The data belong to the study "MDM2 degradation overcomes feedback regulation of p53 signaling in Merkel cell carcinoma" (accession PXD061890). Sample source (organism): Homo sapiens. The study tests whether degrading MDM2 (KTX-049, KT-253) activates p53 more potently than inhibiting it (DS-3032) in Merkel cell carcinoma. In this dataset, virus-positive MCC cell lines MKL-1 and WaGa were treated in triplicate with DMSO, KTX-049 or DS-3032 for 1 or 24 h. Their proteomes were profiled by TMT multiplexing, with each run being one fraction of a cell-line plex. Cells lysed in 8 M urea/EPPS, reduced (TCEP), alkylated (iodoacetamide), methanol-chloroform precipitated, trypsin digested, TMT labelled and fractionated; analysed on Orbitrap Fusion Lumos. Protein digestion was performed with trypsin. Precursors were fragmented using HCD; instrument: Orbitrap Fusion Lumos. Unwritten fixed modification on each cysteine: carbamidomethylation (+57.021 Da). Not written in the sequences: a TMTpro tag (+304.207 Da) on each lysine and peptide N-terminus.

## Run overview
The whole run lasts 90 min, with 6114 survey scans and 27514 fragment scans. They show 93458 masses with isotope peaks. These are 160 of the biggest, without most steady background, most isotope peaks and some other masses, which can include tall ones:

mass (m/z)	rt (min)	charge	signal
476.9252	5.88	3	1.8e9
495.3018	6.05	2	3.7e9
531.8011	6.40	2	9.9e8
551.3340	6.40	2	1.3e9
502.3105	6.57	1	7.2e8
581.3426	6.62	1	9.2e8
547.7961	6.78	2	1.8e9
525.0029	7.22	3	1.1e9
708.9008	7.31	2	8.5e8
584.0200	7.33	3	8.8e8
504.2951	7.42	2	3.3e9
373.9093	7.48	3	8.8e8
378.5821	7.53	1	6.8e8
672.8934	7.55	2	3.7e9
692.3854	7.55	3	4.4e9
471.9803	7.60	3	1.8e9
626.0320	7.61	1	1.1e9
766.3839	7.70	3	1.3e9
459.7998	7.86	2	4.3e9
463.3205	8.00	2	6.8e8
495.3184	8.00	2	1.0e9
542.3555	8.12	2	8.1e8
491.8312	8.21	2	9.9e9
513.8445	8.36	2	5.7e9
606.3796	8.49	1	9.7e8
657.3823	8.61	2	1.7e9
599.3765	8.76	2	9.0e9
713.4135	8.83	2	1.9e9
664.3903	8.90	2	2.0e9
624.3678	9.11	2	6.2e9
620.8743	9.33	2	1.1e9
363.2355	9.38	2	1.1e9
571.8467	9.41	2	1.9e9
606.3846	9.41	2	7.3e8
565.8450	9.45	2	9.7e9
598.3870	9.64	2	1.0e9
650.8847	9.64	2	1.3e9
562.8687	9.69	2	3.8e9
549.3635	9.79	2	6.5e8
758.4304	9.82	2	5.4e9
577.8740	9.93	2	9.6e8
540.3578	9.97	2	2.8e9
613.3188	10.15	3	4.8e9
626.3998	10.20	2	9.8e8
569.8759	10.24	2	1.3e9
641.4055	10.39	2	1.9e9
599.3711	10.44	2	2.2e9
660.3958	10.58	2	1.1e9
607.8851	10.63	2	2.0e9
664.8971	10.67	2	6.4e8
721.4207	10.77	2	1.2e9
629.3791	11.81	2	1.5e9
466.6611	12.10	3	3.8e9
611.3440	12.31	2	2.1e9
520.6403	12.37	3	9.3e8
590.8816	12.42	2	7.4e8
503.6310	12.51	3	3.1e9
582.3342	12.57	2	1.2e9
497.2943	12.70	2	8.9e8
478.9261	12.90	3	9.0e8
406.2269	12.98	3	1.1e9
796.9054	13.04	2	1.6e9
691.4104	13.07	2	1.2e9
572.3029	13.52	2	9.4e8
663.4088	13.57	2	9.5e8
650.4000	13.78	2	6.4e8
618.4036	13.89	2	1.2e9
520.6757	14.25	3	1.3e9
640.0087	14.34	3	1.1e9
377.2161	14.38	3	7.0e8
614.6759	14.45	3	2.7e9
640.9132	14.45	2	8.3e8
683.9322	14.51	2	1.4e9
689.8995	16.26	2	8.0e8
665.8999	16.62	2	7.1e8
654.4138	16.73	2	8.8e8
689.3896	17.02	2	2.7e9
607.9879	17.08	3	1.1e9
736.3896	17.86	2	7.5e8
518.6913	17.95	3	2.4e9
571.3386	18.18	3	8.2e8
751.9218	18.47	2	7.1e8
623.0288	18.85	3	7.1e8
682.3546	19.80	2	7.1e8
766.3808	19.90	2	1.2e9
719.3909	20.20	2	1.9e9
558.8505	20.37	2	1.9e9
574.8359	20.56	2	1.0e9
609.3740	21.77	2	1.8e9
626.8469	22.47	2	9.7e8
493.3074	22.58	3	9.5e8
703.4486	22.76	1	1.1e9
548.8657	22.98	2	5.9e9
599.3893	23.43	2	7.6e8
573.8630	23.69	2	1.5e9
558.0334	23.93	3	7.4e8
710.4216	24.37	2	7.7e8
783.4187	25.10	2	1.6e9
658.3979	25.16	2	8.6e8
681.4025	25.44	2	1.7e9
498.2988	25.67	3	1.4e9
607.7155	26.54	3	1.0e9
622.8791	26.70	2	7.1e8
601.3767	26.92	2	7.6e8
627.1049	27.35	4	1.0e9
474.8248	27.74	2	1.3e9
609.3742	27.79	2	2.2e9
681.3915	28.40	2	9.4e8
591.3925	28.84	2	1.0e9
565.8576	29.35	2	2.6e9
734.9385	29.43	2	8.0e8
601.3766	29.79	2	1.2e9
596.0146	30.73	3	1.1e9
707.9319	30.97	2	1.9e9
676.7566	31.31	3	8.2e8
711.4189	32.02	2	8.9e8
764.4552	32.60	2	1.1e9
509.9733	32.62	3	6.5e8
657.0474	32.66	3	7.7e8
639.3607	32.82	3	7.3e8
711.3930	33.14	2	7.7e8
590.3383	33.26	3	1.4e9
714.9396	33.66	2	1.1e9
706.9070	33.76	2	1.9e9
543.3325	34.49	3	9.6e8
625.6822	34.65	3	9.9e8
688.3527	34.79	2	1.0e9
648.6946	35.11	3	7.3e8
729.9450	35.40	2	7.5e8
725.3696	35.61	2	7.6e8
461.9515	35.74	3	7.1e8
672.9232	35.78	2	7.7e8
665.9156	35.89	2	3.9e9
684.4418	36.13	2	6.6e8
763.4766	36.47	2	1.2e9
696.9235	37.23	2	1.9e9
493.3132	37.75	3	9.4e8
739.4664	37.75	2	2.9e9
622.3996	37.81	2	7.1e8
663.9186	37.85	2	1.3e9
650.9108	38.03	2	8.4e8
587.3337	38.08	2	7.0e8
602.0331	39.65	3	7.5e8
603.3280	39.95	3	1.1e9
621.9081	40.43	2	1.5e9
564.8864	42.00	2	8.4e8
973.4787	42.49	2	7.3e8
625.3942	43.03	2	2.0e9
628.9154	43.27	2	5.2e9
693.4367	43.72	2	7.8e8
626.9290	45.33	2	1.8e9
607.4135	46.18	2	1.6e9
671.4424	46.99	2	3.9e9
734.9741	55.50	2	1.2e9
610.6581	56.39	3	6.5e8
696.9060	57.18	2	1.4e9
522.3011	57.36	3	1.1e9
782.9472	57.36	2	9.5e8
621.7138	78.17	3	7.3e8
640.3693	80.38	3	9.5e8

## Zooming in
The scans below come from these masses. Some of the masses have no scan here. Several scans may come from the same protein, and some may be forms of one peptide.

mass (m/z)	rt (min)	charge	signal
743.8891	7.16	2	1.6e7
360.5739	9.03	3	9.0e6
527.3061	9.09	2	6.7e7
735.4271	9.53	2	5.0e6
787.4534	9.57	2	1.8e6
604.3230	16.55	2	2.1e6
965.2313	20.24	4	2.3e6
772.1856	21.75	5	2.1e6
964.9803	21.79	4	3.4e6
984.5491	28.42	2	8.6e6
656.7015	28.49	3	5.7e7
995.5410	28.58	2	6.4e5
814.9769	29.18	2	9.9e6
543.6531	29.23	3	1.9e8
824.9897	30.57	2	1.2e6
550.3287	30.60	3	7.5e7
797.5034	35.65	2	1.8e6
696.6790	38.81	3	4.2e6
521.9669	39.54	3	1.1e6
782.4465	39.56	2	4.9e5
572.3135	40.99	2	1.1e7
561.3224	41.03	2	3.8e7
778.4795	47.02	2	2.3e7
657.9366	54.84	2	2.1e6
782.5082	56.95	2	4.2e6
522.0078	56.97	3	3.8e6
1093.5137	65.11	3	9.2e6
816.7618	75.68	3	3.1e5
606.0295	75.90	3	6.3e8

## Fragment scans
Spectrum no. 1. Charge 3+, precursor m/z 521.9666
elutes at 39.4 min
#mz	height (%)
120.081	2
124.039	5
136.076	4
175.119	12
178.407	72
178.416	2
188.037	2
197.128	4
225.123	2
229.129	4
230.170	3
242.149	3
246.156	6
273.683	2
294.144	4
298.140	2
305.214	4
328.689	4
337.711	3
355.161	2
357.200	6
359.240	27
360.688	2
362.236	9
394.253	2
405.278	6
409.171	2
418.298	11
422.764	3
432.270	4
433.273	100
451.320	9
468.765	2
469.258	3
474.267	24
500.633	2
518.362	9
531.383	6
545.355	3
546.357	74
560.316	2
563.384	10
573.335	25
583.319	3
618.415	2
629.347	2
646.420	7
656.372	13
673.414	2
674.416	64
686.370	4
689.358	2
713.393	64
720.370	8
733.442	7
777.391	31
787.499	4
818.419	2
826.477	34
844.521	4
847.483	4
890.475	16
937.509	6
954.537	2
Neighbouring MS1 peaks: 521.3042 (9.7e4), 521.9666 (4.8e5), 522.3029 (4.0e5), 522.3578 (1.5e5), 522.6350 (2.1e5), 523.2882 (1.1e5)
Peptide call: GALQLGM[+15.9949]VDIAR - very high
Protein: Probable E3 ubiquitin-protein ligase HECTD4 (HECTD4, Q9Y4D8)
Annotated peaks:
175.119: y1 +R
246.156: y2 +A
359.240: y3 +I
474.267: y4 +D
573.335: y5 +V
720.370: y6 +M[+15.9949]
360.688: y6 2+
777.391: y7 +G
890.475: y8 +L
362.236: b1 +G
433.273: b2 +A
546.357: b3 +L
674.416: b4 +Q
787.499: b5 +L
844.521: b6 +G
229.129: y2-NH3
656.372: y6-CH4SO
328.689: y6-CH4SO 2+
713.393: y7-CH4SO
826.477: y8-CH4SO
954.537: y9-CH4SO
405.278: a2
518.362: a3
646.420: a4
500.633: prec-CH4SO 3+
242.149: internal LQ
305.214: whole tag

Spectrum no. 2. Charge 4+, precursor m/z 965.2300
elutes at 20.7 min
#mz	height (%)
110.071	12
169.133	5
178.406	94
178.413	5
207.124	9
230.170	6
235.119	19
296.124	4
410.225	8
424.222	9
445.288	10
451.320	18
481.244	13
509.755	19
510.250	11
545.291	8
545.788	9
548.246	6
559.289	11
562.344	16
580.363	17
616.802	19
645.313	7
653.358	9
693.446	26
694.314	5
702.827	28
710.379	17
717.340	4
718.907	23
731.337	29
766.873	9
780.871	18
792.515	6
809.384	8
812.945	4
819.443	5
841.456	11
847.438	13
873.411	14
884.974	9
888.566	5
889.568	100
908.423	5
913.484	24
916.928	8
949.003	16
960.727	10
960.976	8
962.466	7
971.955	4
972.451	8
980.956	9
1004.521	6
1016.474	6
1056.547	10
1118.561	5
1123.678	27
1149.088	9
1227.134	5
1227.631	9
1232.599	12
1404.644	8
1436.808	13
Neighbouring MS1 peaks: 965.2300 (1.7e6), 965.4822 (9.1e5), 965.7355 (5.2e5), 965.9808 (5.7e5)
Peptide call: GSGFGHNGVDGN[+0.9840]GVGQSQAGSGSTPSEPHPVLEK as its M+1 isotope - high
Protein: YTH domain-containing family protein 2 (YTHDF2, Q9Y5A9)
Annotated peaks:
451.320: y1 +K
580.363: y2 +E
693.446: y3 +L
792.515: y4 +V
889.568: y5 +P
445.288: y5 2+
1123.678: y7 +PH
562.344: y7 2+
1436.808: y10 +PSE
718.907: y10 2+
812.945: y12 2+ +ST
841.456: y13 2+ +G
884.974: y14 2+ +S
913.484: y15 2+ +G
949.003: y16 2+ +A
1056.547: y18 2+ +SQ
1149.088: y20 2+ +GQ
1227.134: y22 2+ +GV
653.358: b4
710.379: b5 +G
847.438: b6 +H
424.222: b6 2+
481.244: b7 2+ +N
509.755: b8 2+ +G
559.289: b9 2+ +V
1232.599: b10 +D
616.802: b10 2+
645.313: b11 2+ +G
1404.644: b12 +N[+0.9840]
702.827: b12 2+
731.337: b13 2+ +G
780.871: b14 2+ +V
809.384: b15 2+ +G
873.411: b16 2+ +Q
916.928: b17 2+ +S
980.956: b18 2+ +Q
1016.474: b19 2+ +A
1004.521: y17-NH3 2+
694.314: b12-NH3 2+
908.423: b17-NH3 2+
971.955: b18-H2O 2+
972.451: b18-NH3 2+
819.443: a6
960.727: prec-NH3 4+
207.124: internal PH-CO
235.119: internal PH
548.246: internal PSEPH
110.071: Imm-H
960.976: prec-NH3 4+ 13C
1227.631: y22 2+ 13C

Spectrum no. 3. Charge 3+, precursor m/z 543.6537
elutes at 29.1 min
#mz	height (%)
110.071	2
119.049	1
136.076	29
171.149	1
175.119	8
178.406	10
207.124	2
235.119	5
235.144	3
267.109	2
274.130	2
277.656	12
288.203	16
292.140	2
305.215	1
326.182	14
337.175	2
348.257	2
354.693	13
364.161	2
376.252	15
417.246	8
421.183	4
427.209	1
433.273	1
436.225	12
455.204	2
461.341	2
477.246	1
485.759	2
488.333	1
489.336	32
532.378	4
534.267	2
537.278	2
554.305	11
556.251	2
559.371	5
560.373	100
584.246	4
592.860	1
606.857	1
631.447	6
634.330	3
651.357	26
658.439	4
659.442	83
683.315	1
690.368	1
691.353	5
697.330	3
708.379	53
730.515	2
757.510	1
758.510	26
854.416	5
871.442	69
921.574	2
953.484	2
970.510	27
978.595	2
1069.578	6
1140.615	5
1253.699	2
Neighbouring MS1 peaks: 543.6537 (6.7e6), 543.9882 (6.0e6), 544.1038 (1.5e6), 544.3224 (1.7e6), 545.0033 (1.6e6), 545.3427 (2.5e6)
Peptide call: ALAVVYGPHEIR - very high
Protein: Exosome complex component RRP41 (EXOSC4, Q9NPD3)
Annotated peaks:
175.119: y1 +R
288.203: y2 +I
417.246: y3 +E
554.305: y4 +H
277.656: y4 2+
651.357: y5 +P
326.182: y5 2+
708.379: y6 +G
354.693: y6 2+
871.442: y7 +Y
436.225: y7 2+
970.510: y8 +V
485.759: y8 2+
1069.578: y9 +V
1140.615: y10 +A
1253.699: y11 +L
376.252: b1 +A
489.336: b2 +L
560.373: b3 +A
659.442: b4 +V
758.510: b5 +V
921.574: b6 +Y
978.595: b7 +G
606.857: b9 2+ +PH
537.278: y4-NH3
634.330: y5-NH3
690.368: y6-H2O
691.353: y6-NH3
854.416: y7-NH3
953.484: y8-NH3
477.246: y8-NH3 2+
348.257: a1
461.341: a2
532.378: a3
631.447: a4
730.515: a5
207.124: internal PH-CO
235.119: internal PH
267.109: internal HE
292.140: internal GPH
364.161: internal PHE
421.183: internal GPHE
455.204: internal YGPH
110.071: Imm-H
136.076: Imm-Y
305.215: whole tag

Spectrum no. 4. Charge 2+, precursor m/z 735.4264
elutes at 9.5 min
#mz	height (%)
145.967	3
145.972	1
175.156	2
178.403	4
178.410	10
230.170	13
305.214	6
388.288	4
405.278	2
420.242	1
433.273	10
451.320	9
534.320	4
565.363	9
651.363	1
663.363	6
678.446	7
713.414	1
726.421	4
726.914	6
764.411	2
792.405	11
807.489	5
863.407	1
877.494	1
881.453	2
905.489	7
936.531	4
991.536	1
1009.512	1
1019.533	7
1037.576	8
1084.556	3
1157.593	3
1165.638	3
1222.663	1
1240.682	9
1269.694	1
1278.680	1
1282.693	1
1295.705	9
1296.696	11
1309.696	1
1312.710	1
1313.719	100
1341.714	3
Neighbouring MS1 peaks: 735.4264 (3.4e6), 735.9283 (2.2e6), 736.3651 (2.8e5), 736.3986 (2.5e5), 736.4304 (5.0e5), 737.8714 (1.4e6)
Peptide call: QTEELNK - very high
Protein: Keratin, type I cuticular Ha1 (KRT31, Q15323) (or a close relative)
Annotated peaks:
451.320: y1 +K
565.363: y2 +N
678.446: y3 +L
807.489: y4 +E
936.531: y5 +E
1037.576: y6 +T
433.273: b1 +Q
534.320: b2 +T
663.363: b3 +E
792.405: b4 +E
905.489: b5 +L
1019.533: b6 +N
405.278: a1
764.411: a4
877.494: a5
991.536: a6
726.421: prec-H2O 2+
726.914: prec-NH3 2+
305.214: whole tag

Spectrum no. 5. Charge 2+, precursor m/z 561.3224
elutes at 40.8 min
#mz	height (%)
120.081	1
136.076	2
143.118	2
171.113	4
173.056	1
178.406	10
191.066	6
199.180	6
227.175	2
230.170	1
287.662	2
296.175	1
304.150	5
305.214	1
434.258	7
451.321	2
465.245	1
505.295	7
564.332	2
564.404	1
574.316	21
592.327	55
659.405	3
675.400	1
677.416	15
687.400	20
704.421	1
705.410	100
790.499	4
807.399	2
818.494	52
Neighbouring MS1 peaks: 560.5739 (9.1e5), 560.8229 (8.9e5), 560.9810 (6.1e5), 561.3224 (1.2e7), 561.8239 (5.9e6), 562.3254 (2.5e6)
Peptide call: EASILLGD - very high
Protein: Exosome complex component RRP41 (EXOSC4, Q9NPD3)
Annotated peaks:
191.066: y2 +GD
304.150: y3 +L
434.258: b1 +E
505.295: b2 +A
592.327: b3 +S
705.410: b4 +I
818.494: b5 +L
173.056: y2-H2O
574.316: b3-H2O
687.400: b4-H2O
564.332: a3
677.416: a4
790.499: a5
143.118: internal LG-CO
171.113: internal LG
199.180: internal IL-CO
227.175: internal IL
305.214: whole tag

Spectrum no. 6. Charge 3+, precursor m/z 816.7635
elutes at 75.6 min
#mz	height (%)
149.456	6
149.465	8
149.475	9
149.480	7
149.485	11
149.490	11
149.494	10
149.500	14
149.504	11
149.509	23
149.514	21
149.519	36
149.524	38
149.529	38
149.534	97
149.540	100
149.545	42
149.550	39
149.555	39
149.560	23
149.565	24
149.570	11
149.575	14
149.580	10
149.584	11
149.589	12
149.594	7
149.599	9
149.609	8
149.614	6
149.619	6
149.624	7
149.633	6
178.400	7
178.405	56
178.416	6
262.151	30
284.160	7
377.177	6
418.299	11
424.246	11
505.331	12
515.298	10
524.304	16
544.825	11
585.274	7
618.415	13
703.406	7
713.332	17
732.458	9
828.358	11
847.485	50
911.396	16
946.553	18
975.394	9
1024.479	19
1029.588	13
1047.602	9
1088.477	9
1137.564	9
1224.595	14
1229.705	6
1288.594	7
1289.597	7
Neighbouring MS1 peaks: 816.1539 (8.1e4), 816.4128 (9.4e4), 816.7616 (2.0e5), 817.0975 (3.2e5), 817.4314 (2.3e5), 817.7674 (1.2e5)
Peptide call: LSLNDVTLSLLM[+15.9949]DQAHDSR - very high
Protein: Fanconi anemia group B protein (FANCB, Q8NB91)
Annotated peaks:
262.151: y2 +SR
377.177: y3 +D
585.274: y5 +AH
713.332: y6 +Q
828.358: y7 +D
975.394: y8 +M[+15.9949]
1088.477: y9 +L
1288.594: y11 +SL
418.299: b1 +L
505.331: b2 +S
618.415: b3 +L
732.458: b4 +N
847.485: b5 +D
946.553: b6 +V
1047.602: b7 +T
911.396: y8-CH4SO
1024.479: y9-CH4SO
1137.564: y10-CH4SO
1224.595: y11-CH4SO
1029.588: b7-H2O
1229.705: b9-H2O
1289.597: y11 13C

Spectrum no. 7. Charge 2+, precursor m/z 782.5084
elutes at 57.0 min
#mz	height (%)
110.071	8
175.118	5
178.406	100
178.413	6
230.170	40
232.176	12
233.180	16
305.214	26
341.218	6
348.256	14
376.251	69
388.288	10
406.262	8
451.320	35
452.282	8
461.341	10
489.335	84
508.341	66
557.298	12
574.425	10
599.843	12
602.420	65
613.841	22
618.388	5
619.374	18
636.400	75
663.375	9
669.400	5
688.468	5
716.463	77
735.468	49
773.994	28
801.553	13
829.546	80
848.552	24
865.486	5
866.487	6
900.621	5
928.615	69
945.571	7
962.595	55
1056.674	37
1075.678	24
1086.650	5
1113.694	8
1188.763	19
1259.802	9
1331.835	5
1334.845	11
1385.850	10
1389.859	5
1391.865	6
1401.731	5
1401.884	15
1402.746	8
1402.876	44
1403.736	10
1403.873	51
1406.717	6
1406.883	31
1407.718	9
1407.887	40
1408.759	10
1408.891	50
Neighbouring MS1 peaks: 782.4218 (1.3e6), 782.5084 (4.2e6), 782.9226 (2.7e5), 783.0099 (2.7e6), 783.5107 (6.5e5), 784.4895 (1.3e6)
Peptide call: ALINLVQGK - very high
Protein: Fanconi anemia group B protein (FANCB, Q8NB91)
Annotated peaks:
451.320: y1 +K
508.341: y2 +G
636.400: y3 +Q
735.468: y4 +V
848.552: y5 +L
962.595: y6 +N
1075.678: y7 +I
1188.763: y8 +L
376.251: b1 +A
489.335: b2 +L
602.420: b3 +I
716.463: b4 +N
829.546: b5 +L
928.615: b6 +V
1056.674: b7 +Q
1113.694: b8 +G
618.388: y3-H2O
619.374: y3-NH3
945.571: y6-NH3
348.256: a1
461.341: a2
574.425: a3
688.468: a4
801.553: a5
900.621: a6
773.994: prec-NH3 2+
341.218: internal LIN
305.214: whole tag

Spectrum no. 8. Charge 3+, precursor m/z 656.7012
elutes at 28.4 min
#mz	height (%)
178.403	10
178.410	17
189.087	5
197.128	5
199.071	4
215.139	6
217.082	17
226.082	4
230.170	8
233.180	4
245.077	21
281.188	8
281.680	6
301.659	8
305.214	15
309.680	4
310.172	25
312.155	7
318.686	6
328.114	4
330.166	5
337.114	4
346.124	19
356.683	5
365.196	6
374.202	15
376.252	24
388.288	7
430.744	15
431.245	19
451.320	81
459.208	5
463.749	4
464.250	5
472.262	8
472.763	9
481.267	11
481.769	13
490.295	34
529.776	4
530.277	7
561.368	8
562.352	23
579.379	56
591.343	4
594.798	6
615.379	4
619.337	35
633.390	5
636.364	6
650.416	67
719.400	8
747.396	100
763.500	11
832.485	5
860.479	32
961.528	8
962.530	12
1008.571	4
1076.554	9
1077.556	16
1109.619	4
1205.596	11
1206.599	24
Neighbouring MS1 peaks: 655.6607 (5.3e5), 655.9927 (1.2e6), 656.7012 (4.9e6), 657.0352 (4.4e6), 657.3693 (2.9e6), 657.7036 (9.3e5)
Peptide call: ANEQLTDELAQK - very high
Protein: Kinesin heavy chain isoform 5C (KIF5C, O60282)
Annotated peaks:
451.320: y1 +K
579.379: y2 +Q
650.416: y3 +A
763.500: y4 +L
376.252: b1 +A
490.295: b2 +N
619.337: b3 +E
747.396: b4 +Q
860.479: b5 +L
961.528: b6 +T
1076.554: b7 +D
1205.596: b8 +E
561.368: y2-H2O
562.352: y2-NH3
281.680: y2-NH3 2+
633.390: y3-NH3
591.343: a3
719.400: a4
832.485: a5
189.087: internal TD-CO
197.128: internal LT-H2O
199.071: internal TD-H2O
215.139: internal LT
217.082: internal TD
245.077: internal DE
312.155: internal LTD-H2O
328.114: internal TDE-H2O
330.166: internal LTD
346.124: internal TDE
459.208: internal LTDE
305.214: whole tag

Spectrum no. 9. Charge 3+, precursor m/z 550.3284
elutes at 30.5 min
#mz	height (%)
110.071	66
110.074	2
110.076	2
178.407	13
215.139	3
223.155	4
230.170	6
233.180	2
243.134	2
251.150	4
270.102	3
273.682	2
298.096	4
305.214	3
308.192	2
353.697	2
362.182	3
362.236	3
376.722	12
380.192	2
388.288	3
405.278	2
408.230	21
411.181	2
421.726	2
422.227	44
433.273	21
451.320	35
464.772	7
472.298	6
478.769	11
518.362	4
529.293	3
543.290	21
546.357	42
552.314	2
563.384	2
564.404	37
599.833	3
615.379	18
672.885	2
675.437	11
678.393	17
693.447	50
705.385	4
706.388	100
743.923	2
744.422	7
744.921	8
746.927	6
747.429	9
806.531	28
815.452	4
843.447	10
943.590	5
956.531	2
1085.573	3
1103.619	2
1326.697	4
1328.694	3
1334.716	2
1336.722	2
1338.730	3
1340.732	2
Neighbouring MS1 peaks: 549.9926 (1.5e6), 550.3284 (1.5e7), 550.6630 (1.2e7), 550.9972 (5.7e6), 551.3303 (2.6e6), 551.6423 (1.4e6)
Peptide call: GALCHLELK - very high
Protein: Tetratricopeptide repeat protein 4 (TTC4, O95801)
Annotated peaks:
451.320: y1 +K
564.404: y2 +L
693.447: y3 +E
806.531: y4 +L
943.590: y5 +H
472.298: y5 2+
1103.619: y6 +C
552.314: y6 2+
362.236: b1 +G
433.273: b2 +A
546.357: b3 +L
706.388: b4 +C
843.447: b5 +H
422.227: b5 2+
956.531: b6 +L
478.769: b6 2+
1085.573: b7 +E
543.290: b7 2+
599.833: b8 2+ +L
675.437: y3-H2O
405.278: a2
518.362: a3
678.393: a4
815.452: a5
215.139: internal LE-CO
223.155: internal HL-CO
243.134: internal LE
251.150: internal HL
270.102: internal CH-CO
298.096: internal CH
362.182: internal HLE-H2O
380.192: internal HLE
411.181: internal LCH
110.071: Imm-H
305.214: whole tag

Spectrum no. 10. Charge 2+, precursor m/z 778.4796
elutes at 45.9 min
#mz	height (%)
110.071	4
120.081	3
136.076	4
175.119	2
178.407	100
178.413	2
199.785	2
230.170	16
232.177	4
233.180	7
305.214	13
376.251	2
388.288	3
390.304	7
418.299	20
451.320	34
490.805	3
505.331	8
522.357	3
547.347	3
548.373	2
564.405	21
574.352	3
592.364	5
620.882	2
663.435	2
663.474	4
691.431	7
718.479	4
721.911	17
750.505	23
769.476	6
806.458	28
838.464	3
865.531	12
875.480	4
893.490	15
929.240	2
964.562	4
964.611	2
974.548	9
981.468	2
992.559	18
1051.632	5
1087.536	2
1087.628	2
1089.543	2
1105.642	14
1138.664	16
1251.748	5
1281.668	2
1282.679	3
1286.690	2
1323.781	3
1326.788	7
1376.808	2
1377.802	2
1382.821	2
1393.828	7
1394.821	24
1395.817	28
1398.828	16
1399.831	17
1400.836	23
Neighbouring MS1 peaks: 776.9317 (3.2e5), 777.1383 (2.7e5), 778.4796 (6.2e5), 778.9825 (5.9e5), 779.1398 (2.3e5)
Peptide call: LSSVDSVLK - very high
Protein: Nck-associated protein 1 (NCKAP1, Q9Y2A7)
Annotated peaks:
451.320: y1 +K
564.405: y2 +L
663.474: y3 +V
750.505: y4 +S
865.531: y5 +D
1051.632: y7 +SV
1138.664: y8 +S
418.299: b1 +L
505.331: b2 +S
592.364: b3 +S
691.431: b4 +V
806.458: b5 +D
893.490: b6 +S
992.559: b7 +V
1105.642: b8 +L
574.352: b3-H2O
875.480: b6-H2O
974.548: b7-H2O
1087.628: b8-H2O
390.304: a1
663.435: a4
964.562: a7
769.476: prec-H2O 2+
305.214: whole tag

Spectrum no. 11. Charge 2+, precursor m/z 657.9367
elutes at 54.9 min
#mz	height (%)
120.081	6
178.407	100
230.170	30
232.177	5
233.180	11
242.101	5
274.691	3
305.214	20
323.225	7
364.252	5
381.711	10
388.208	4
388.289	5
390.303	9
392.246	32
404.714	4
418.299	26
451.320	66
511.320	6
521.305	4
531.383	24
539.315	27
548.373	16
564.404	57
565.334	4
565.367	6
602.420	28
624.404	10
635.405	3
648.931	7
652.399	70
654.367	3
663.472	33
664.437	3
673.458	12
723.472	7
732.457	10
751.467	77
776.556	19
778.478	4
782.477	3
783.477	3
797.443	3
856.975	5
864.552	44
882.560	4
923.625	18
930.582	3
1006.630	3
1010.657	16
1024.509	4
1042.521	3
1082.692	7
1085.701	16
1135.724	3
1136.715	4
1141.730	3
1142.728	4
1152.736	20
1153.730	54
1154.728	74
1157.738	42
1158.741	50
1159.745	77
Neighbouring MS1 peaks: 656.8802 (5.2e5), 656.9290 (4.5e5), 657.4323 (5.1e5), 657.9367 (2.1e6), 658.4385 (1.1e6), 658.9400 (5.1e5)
Peptide call: not identified

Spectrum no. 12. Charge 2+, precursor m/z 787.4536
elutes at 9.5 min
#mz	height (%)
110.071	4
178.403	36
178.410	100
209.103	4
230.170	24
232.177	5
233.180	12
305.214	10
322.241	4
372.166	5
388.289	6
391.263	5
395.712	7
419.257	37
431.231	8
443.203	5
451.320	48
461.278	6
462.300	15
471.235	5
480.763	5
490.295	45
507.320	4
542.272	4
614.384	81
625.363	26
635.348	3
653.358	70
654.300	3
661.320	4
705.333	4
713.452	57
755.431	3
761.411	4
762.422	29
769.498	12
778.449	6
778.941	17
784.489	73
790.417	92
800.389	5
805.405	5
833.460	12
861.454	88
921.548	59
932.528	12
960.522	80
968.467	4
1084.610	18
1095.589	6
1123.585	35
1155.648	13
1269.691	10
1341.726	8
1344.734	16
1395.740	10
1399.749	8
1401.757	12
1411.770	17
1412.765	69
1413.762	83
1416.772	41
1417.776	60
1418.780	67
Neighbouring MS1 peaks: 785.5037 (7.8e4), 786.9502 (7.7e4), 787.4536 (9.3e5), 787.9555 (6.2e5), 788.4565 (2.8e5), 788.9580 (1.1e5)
Peptide call: NAYHAVYK - very high
Protein: Nck-associated protein 1 (NCKAP1, Q9Y2A7)
Annotated peaks:
451.320: y1 +K
614.384: y2 +Y
713.452: y3 +V
784.489: y4 +A
921.548: y5 +H
461.278: y5 2+
1084.610: y6 +Y
1155.648: y7 +A
419.257: b1 +N
490.295: b2 +A
653.358: b3 +Y
790.417: b4 +H
395.712: b4 2+
861.454: b5 +A
431.231: b5 2+
960.522: b6 +V
480.763: b6 2+
1123.585: b7 +Y
635.348: b3-H2O
391.263: a1
462.300: a2
625.363: a3
762.422: a4
833.460: a5
932.528: a6
1095.589: a7
778.449: prec-H2O 2+
778.941: prec-NH3 2+
209.103: internal HA
372.166: internal AYH
443.203: internal AYHA
471.235: internal YHAV
110.071: Imm-H
305.214: whole tag

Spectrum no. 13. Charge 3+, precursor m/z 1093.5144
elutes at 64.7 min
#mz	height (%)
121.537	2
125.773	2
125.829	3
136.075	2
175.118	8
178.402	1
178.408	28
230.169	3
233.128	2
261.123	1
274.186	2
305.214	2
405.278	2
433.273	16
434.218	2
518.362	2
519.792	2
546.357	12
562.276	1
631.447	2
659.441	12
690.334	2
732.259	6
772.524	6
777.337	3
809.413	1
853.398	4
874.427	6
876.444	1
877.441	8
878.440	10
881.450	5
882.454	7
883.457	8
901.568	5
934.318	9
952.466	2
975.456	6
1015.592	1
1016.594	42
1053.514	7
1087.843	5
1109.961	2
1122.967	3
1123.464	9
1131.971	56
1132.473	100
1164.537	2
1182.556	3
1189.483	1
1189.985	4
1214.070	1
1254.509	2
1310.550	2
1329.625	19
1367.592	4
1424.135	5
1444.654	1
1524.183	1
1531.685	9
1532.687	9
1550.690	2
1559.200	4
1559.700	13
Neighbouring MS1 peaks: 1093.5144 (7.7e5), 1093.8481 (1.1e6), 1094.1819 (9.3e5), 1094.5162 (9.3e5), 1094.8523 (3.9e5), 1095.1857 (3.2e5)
Peptide call: unidentified

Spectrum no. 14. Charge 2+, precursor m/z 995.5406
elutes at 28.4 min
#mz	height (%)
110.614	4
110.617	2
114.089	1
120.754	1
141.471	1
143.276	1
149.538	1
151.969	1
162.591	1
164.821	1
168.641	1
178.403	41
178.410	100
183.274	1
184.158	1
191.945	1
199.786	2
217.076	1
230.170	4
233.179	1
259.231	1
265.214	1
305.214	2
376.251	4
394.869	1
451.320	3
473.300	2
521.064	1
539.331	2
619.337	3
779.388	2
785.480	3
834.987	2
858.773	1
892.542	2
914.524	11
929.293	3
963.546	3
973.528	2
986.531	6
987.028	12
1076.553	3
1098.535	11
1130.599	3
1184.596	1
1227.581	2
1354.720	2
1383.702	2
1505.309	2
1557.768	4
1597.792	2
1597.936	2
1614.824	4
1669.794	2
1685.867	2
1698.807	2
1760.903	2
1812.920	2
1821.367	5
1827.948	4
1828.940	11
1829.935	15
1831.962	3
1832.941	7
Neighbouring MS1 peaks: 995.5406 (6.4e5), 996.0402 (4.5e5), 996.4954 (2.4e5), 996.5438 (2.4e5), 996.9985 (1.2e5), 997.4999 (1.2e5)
Against scan 8, the neutral mass is about 21.98 Da heavier. Recurring here: scan 8's b1, b3, b7 and y1. Shifted by that mass: that scan's b8 to 1227.581.
Peptide call: ANEQLTDELAQK with a sodium ion in place of a proton (+21.982 Da) (unlocalised) - low
Protein: Kinesin heavy chain isoform 5C (KIF5C, O60282), if the peptide is right
Annotated peaks:
451.320: y1 +K
914.524: y5
1130.599: y7 +TD
1614.824: y11
376.251: b1 +A
619.337: b3 +NE
1076.553: b7
1227.581: b8 +E[+21.9819]
1354.720: y9-NH3
1597.792: y11-NH3
986.531: prec-H2O 2+
987.028: prec-NH3 2+
305.214: whole tag

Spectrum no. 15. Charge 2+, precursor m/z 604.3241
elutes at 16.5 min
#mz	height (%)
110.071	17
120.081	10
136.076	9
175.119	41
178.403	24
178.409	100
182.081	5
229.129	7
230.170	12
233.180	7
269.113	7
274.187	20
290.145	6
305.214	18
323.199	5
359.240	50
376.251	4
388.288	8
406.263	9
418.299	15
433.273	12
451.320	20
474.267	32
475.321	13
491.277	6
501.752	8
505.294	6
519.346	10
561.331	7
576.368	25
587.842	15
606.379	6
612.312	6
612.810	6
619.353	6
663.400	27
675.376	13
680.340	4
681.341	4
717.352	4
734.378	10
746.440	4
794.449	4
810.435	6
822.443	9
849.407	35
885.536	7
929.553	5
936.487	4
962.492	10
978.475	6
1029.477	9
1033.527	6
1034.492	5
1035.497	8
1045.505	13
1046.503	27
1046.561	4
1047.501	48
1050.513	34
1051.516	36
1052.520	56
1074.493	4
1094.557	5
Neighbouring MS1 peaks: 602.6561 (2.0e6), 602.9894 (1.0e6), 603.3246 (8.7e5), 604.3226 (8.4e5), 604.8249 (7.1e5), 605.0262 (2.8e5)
Peptide call: WQDDLAR - very high
Protein: LIM and calponin homology domains-containing protein 1 (LIMCH1, Q9UPQ0)
Annotated peaks:
175.119: y1 +R
359.240: y3 +LA
474.267: y4 +D
717.352: y6 +QD
619.353: b2 +WQ
734.378: b3 +D
849.407: b4 +D
962.492: b5 +L
1033.527: b6 +A
229.129: y2-NH3
305.214: whole tag

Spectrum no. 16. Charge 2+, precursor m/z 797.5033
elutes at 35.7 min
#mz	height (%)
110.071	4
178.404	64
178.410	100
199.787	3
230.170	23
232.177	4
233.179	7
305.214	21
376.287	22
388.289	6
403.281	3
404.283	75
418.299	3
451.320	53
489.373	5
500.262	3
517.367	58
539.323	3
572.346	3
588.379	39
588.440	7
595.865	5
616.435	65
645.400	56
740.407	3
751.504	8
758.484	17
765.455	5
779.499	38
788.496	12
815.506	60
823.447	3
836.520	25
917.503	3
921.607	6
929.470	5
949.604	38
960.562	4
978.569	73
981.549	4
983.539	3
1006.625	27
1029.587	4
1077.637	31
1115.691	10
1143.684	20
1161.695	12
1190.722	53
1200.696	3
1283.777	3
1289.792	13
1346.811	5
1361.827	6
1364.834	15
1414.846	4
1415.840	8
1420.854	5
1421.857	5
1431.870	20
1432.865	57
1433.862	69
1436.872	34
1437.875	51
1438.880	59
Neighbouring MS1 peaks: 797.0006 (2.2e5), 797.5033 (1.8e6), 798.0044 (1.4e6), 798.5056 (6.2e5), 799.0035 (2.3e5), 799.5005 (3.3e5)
Peptide call: VLVYGLGHK - very high
Protein: Probable E3 ubiquitin-protein ligase HECTD4 (HECTD4, Q9Y4D8)
Annotated peaks:
451.320: y1 +K
588.379: y2 +H
645.400: y3 +G
758.484: y4 +L
815.506: y5 +G
978.569: y6 +Y
1077.637: y7 +V
539.323: y7 2+
1190.722: y8 +L
595.865: y8 2+
404.283: b1 +V
517.367: b2 +L
616.435: b3 +V
779.499: b4 +Y
836.520: b5 +G
949.604: b6 +L
1006.625: b7 +G
1143.684: b8 +H
572.346: b8 2+
376.287: a1
489.373: a2
588.440: a3
751.504: a4
921.607: a6
1115.691: a8
788.496: prec-H2O 2+
110.071: Imm-H
305.214: whole tag

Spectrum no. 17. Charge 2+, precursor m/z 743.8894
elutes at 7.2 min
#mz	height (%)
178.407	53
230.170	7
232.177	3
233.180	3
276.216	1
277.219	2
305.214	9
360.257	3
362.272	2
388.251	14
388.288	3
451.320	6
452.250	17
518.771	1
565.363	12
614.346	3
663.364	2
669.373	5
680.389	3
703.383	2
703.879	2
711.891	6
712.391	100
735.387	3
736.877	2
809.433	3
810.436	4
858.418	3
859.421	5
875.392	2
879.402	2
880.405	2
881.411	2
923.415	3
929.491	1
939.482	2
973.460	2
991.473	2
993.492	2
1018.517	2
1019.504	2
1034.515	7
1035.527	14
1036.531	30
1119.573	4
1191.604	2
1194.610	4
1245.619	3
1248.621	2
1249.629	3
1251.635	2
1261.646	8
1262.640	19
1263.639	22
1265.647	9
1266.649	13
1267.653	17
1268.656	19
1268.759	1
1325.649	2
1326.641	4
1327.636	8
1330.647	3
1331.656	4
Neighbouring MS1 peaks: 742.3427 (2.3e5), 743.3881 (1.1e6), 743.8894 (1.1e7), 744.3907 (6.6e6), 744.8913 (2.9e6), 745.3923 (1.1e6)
Peptide call: M[+15.9949]PEEDNK - high
Protein: FSD1-like protein (FSD1L, Q9BXM9)
Annotated peaks:
451.320: y1 +K
565.363: y2 +N
680.389: y3 +D
809.433: y4 +E
1035.527: y6 +PE
452.250: b1 +M[+15.9949]
663.364: y3-NH3
614.346: b3-CH4SO
858.418: b5-CH4SO
711.891: prec-CH4SO 2+
305.214: whole tag

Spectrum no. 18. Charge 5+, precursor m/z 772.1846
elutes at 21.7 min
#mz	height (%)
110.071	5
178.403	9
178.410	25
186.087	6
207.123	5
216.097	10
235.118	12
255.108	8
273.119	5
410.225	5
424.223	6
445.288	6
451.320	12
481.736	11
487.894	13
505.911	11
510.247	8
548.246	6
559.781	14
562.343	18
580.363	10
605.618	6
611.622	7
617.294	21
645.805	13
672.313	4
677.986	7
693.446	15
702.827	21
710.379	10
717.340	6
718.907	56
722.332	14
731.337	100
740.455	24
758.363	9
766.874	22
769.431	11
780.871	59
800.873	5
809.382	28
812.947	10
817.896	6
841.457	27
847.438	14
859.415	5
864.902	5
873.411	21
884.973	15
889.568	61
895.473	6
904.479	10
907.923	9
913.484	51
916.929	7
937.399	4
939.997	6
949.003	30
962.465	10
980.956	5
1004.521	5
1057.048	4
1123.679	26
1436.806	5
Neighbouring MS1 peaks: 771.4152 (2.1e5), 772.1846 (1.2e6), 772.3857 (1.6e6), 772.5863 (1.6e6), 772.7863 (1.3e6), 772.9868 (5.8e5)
Peptide call: GSGFGHN[+0.9840]GVDGNGVGQSQAGSGSTPSEPHPVLEK - very high
Protein: YTH domain-containing family protein 2 (YTHDF2, Q9Y5A9)
Annotated peaks:
451.320: y1 +K
580.363: y2 +E
693.446: y3 +L
889.568: y5 +PV
445.288: y5 2+
1123.679: y7 +PH
562.343: y7 2+
1436.806: y10 +PSE
718.907: y10 2+
769.431: y11 2+ +T
812.947: y12 2+ +S
841.457: y13 2+ +G
884.973: y14 2+ +S
913.484: y15 2+ +G
949.003: y16 2+ +A
710.379: b5
847.438: b6 +H
424.223: b6 2+
962.465: b7 +N[+0.9840]
481.736: b7 2+
510.247: b8 2+ +G
559.781: b9 2+ +V
617.294: b10 2+ +D
645.805: b11 2+ +G
702.827: b12 2+ +N
731.337: b13 2+ +G
780.871: b14 2+ +V
809.382: b15 2+ +G
873.411: b16 2+ +Q
916.929: b17 2+ +S
980.956: b18 2+ +Q
904.479: y15-H2O 2+
939.997: y16-H2O 2+
1004.521: y17-NH3 2+
722.332: b13-H2O 2+
800.873: b15-NH3 2+
864.902: b16-NH3 2+
907.923: b17-H2O 2+
186.087: internal GQ
207.123: internal PH-CO
216.097: internal QS
235.118: internal PH
255.108: internal GQS-H2O
273.119: internal GQS
548.246: internal PSEPH
110.071: Imm-H

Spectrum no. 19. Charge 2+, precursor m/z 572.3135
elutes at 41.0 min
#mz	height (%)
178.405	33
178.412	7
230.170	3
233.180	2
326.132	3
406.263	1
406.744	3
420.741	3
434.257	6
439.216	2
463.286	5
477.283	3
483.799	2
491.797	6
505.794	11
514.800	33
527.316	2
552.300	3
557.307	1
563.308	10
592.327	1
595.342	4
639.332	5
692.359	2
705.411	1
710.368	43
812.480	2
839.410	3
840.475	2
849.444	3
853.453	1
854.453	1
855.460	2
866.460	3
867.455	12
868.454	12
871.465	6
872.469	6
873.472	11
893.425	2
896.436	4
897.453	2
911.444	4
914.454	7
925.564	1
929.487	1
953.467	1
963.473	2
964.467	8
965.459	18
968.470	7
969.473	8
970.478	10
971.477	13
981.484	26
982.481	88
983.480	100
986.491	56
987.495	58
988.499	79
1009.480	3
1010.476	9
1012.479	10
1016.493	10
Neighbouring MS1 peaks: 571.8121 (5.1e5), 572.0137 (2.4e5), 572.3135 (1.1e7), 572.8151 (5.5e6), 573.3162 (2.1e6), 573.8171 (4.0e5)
Peptide call: EASILLGD, carrying a sodium ion in place of a proton (+21.982 Da) at an undetermined site - low
Protein: Exosome complex component RRP41 (EXOSC4, Q9NPD3), if the peptide is right
Annotated peaks:
326.132: y3 +LGD[+21.9819]
439.216: y4 +L
552.300: y5 +I
639.332: y6 +S
710.368: y7 +A
434.257: b1 +E
592.327: b3 +AS
705.411: b4 +I
692.359: y7-H2O
406.263: a1
563.308: prec-H2O 2+

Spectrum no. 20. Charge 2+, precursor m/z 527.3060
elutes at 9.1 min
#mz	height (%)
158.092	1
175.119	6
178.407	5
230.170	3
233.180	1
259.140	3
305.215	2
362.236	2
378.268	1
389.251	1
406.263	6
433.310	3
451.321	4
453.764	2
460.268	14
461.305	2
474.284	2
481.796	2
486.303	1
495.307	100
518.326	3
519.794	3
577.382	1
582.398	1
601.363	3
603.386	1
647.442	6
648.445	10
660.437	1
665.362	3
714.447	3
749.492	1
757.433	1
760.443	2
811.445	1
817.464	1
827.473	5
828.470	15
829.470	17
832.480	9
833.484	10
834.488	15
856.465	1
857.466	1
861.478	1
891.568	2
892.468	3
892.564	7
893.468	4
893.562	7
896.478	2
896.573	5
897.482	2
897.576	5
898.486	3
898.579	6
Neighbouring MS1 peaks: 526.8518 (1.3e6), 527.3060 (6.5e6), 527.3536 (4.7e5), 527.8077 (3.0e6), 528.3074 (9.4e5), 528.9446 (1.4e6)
Peptide call: GVGM[+15.9949]LTR - high
Protein: Nck-associated protein 1 (NCKAP1, Q9Y2A7)
Annotated peaks:
175.119: y1 +R
389.251: y3 +LT
362.236: b1 +G
461.305: b2 +V
518.326: b3 +G
665.362: b4 +M[+15.9949]
158.092: y1-NH3
259.140: y2-NH3
601.363: b4-CH4SO
714.447: b5-CH4SO
760.443: b5-H2O
861.478: b6-H2O
433.310: a2
495.307: prec-CH4SO 2+
305.215: whole tag

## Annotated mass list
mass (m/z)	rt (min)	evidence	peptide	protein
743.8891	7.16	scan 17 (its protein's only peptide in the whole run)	M[+15.9949]PEEDNK	FSD1L (rests on one peptide)
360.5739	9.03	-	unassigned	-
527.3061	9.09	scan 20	GVGM[+15.9949]LTR	NCKAP1
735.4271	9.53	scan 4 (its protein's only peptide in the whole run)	QTEELNK	KRT31 (or a close relative) (rests on one peptide)
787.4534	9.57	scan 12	NAYHAVYK	NCKAP1
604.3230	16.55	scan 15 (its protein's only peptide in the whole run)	WQDDLAR	LIMCH1 (rests on one peptide)
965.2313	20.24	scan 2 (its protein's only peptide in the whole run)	GSGFGHNGVDGN[+0.9840]GVGQSQAGSGSTPSEPHPVLEK as its M+1 isotope	YTHDF2 (rests on one peptide)
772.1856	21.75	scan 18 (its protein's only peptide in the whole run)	GSGFGHN[+0.9840]GVDGNGVGQSQAGSGSTPSEPHPVLEK	YTHDF2 (rests on one peptide)
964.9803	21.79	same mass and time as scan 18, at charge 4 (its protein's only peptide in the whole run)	GSGFGHN[+0.9840]GVDGNGVGQSQAGSGSTPSEPHPVLEK	YTHDF2 (rests on one peptide)
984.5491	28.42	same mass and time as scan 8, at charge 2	ANEQLTDELAQK	KIF5C
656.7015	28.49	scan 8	ANEQLTDELAQK	KIF5C
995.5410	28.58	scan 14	ANEQLTDELAQK with a sodium ion in place of a proton (+21.982 Da); the site is not settled (uncertain)	KIF5C, if the peptide is right
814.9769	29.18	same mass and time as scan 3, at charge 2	ALAVVYGPHEIR	EXOSC4
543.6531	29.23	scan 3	ALAVVYGPHEIR	EXOSC4
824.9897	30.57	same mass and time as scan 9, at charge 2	GALCHLELK	TTC4
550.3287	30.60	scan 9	GALCHLELK	TTC4
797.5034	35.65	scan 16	VLVYGLGHK	HECTD4
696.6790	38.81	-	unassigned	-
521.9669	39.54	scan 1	GALQLGM[+15.9949]VDIAR	HECTD4
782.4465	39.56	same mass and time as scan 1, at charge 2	GALQLGM[+15.9949]VDIAR	HECTD4
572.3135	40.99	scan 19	EASILLGD + a sodium ion in place of a proton (+21.982 Da) (site open) (only a guess)	EXOSC4, if the peptide is right
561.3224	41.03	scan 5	EASILLGD	EXOSC4
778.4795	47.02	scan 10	LSSVDSVLK	NCKAP1
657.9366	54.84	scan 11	unassigned	-
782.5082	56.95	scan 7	ALINLVQGK	FANCB
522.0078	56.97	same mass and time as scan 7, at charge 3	ALINLVQGK	FANCB
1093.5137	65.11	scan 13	unassigned	-
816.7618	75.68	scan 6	LSLNDVTLSLLM[+15.9949]DQAHDSR	FANCB
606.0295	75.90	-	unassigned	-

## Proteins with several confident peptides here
- Scans 1 and 16: 2 peptides of Probable E3 ubiquitin-protein ligase HECTD4 (HECTD4, Q9Y4D8). These scans cover residues 2284-2295 and 2618-2626 of its 3996 residues.
- Scans 3 and 5: 2 peptides of Exosome complex component RRP41 (EXOSC4, Q9NPD3). These scans cover residues 48-59 and 238-245 of its 245 residues. Scan 19 may belong here too.
- Scans 6 and 7: 2 peptides of Fanconi anemia group B protein (FANCB, Q8NB91). These scans cover residues 425-433 and 499-517 of its 859 residues.
- Scans 10, 12 and 20: 3 peptides of Nck-associated protein 1 (NCKAP1, Q9Y2A7). These scans cover residues 24-30, 897-905 and 1114-1121 of its 1128 residues.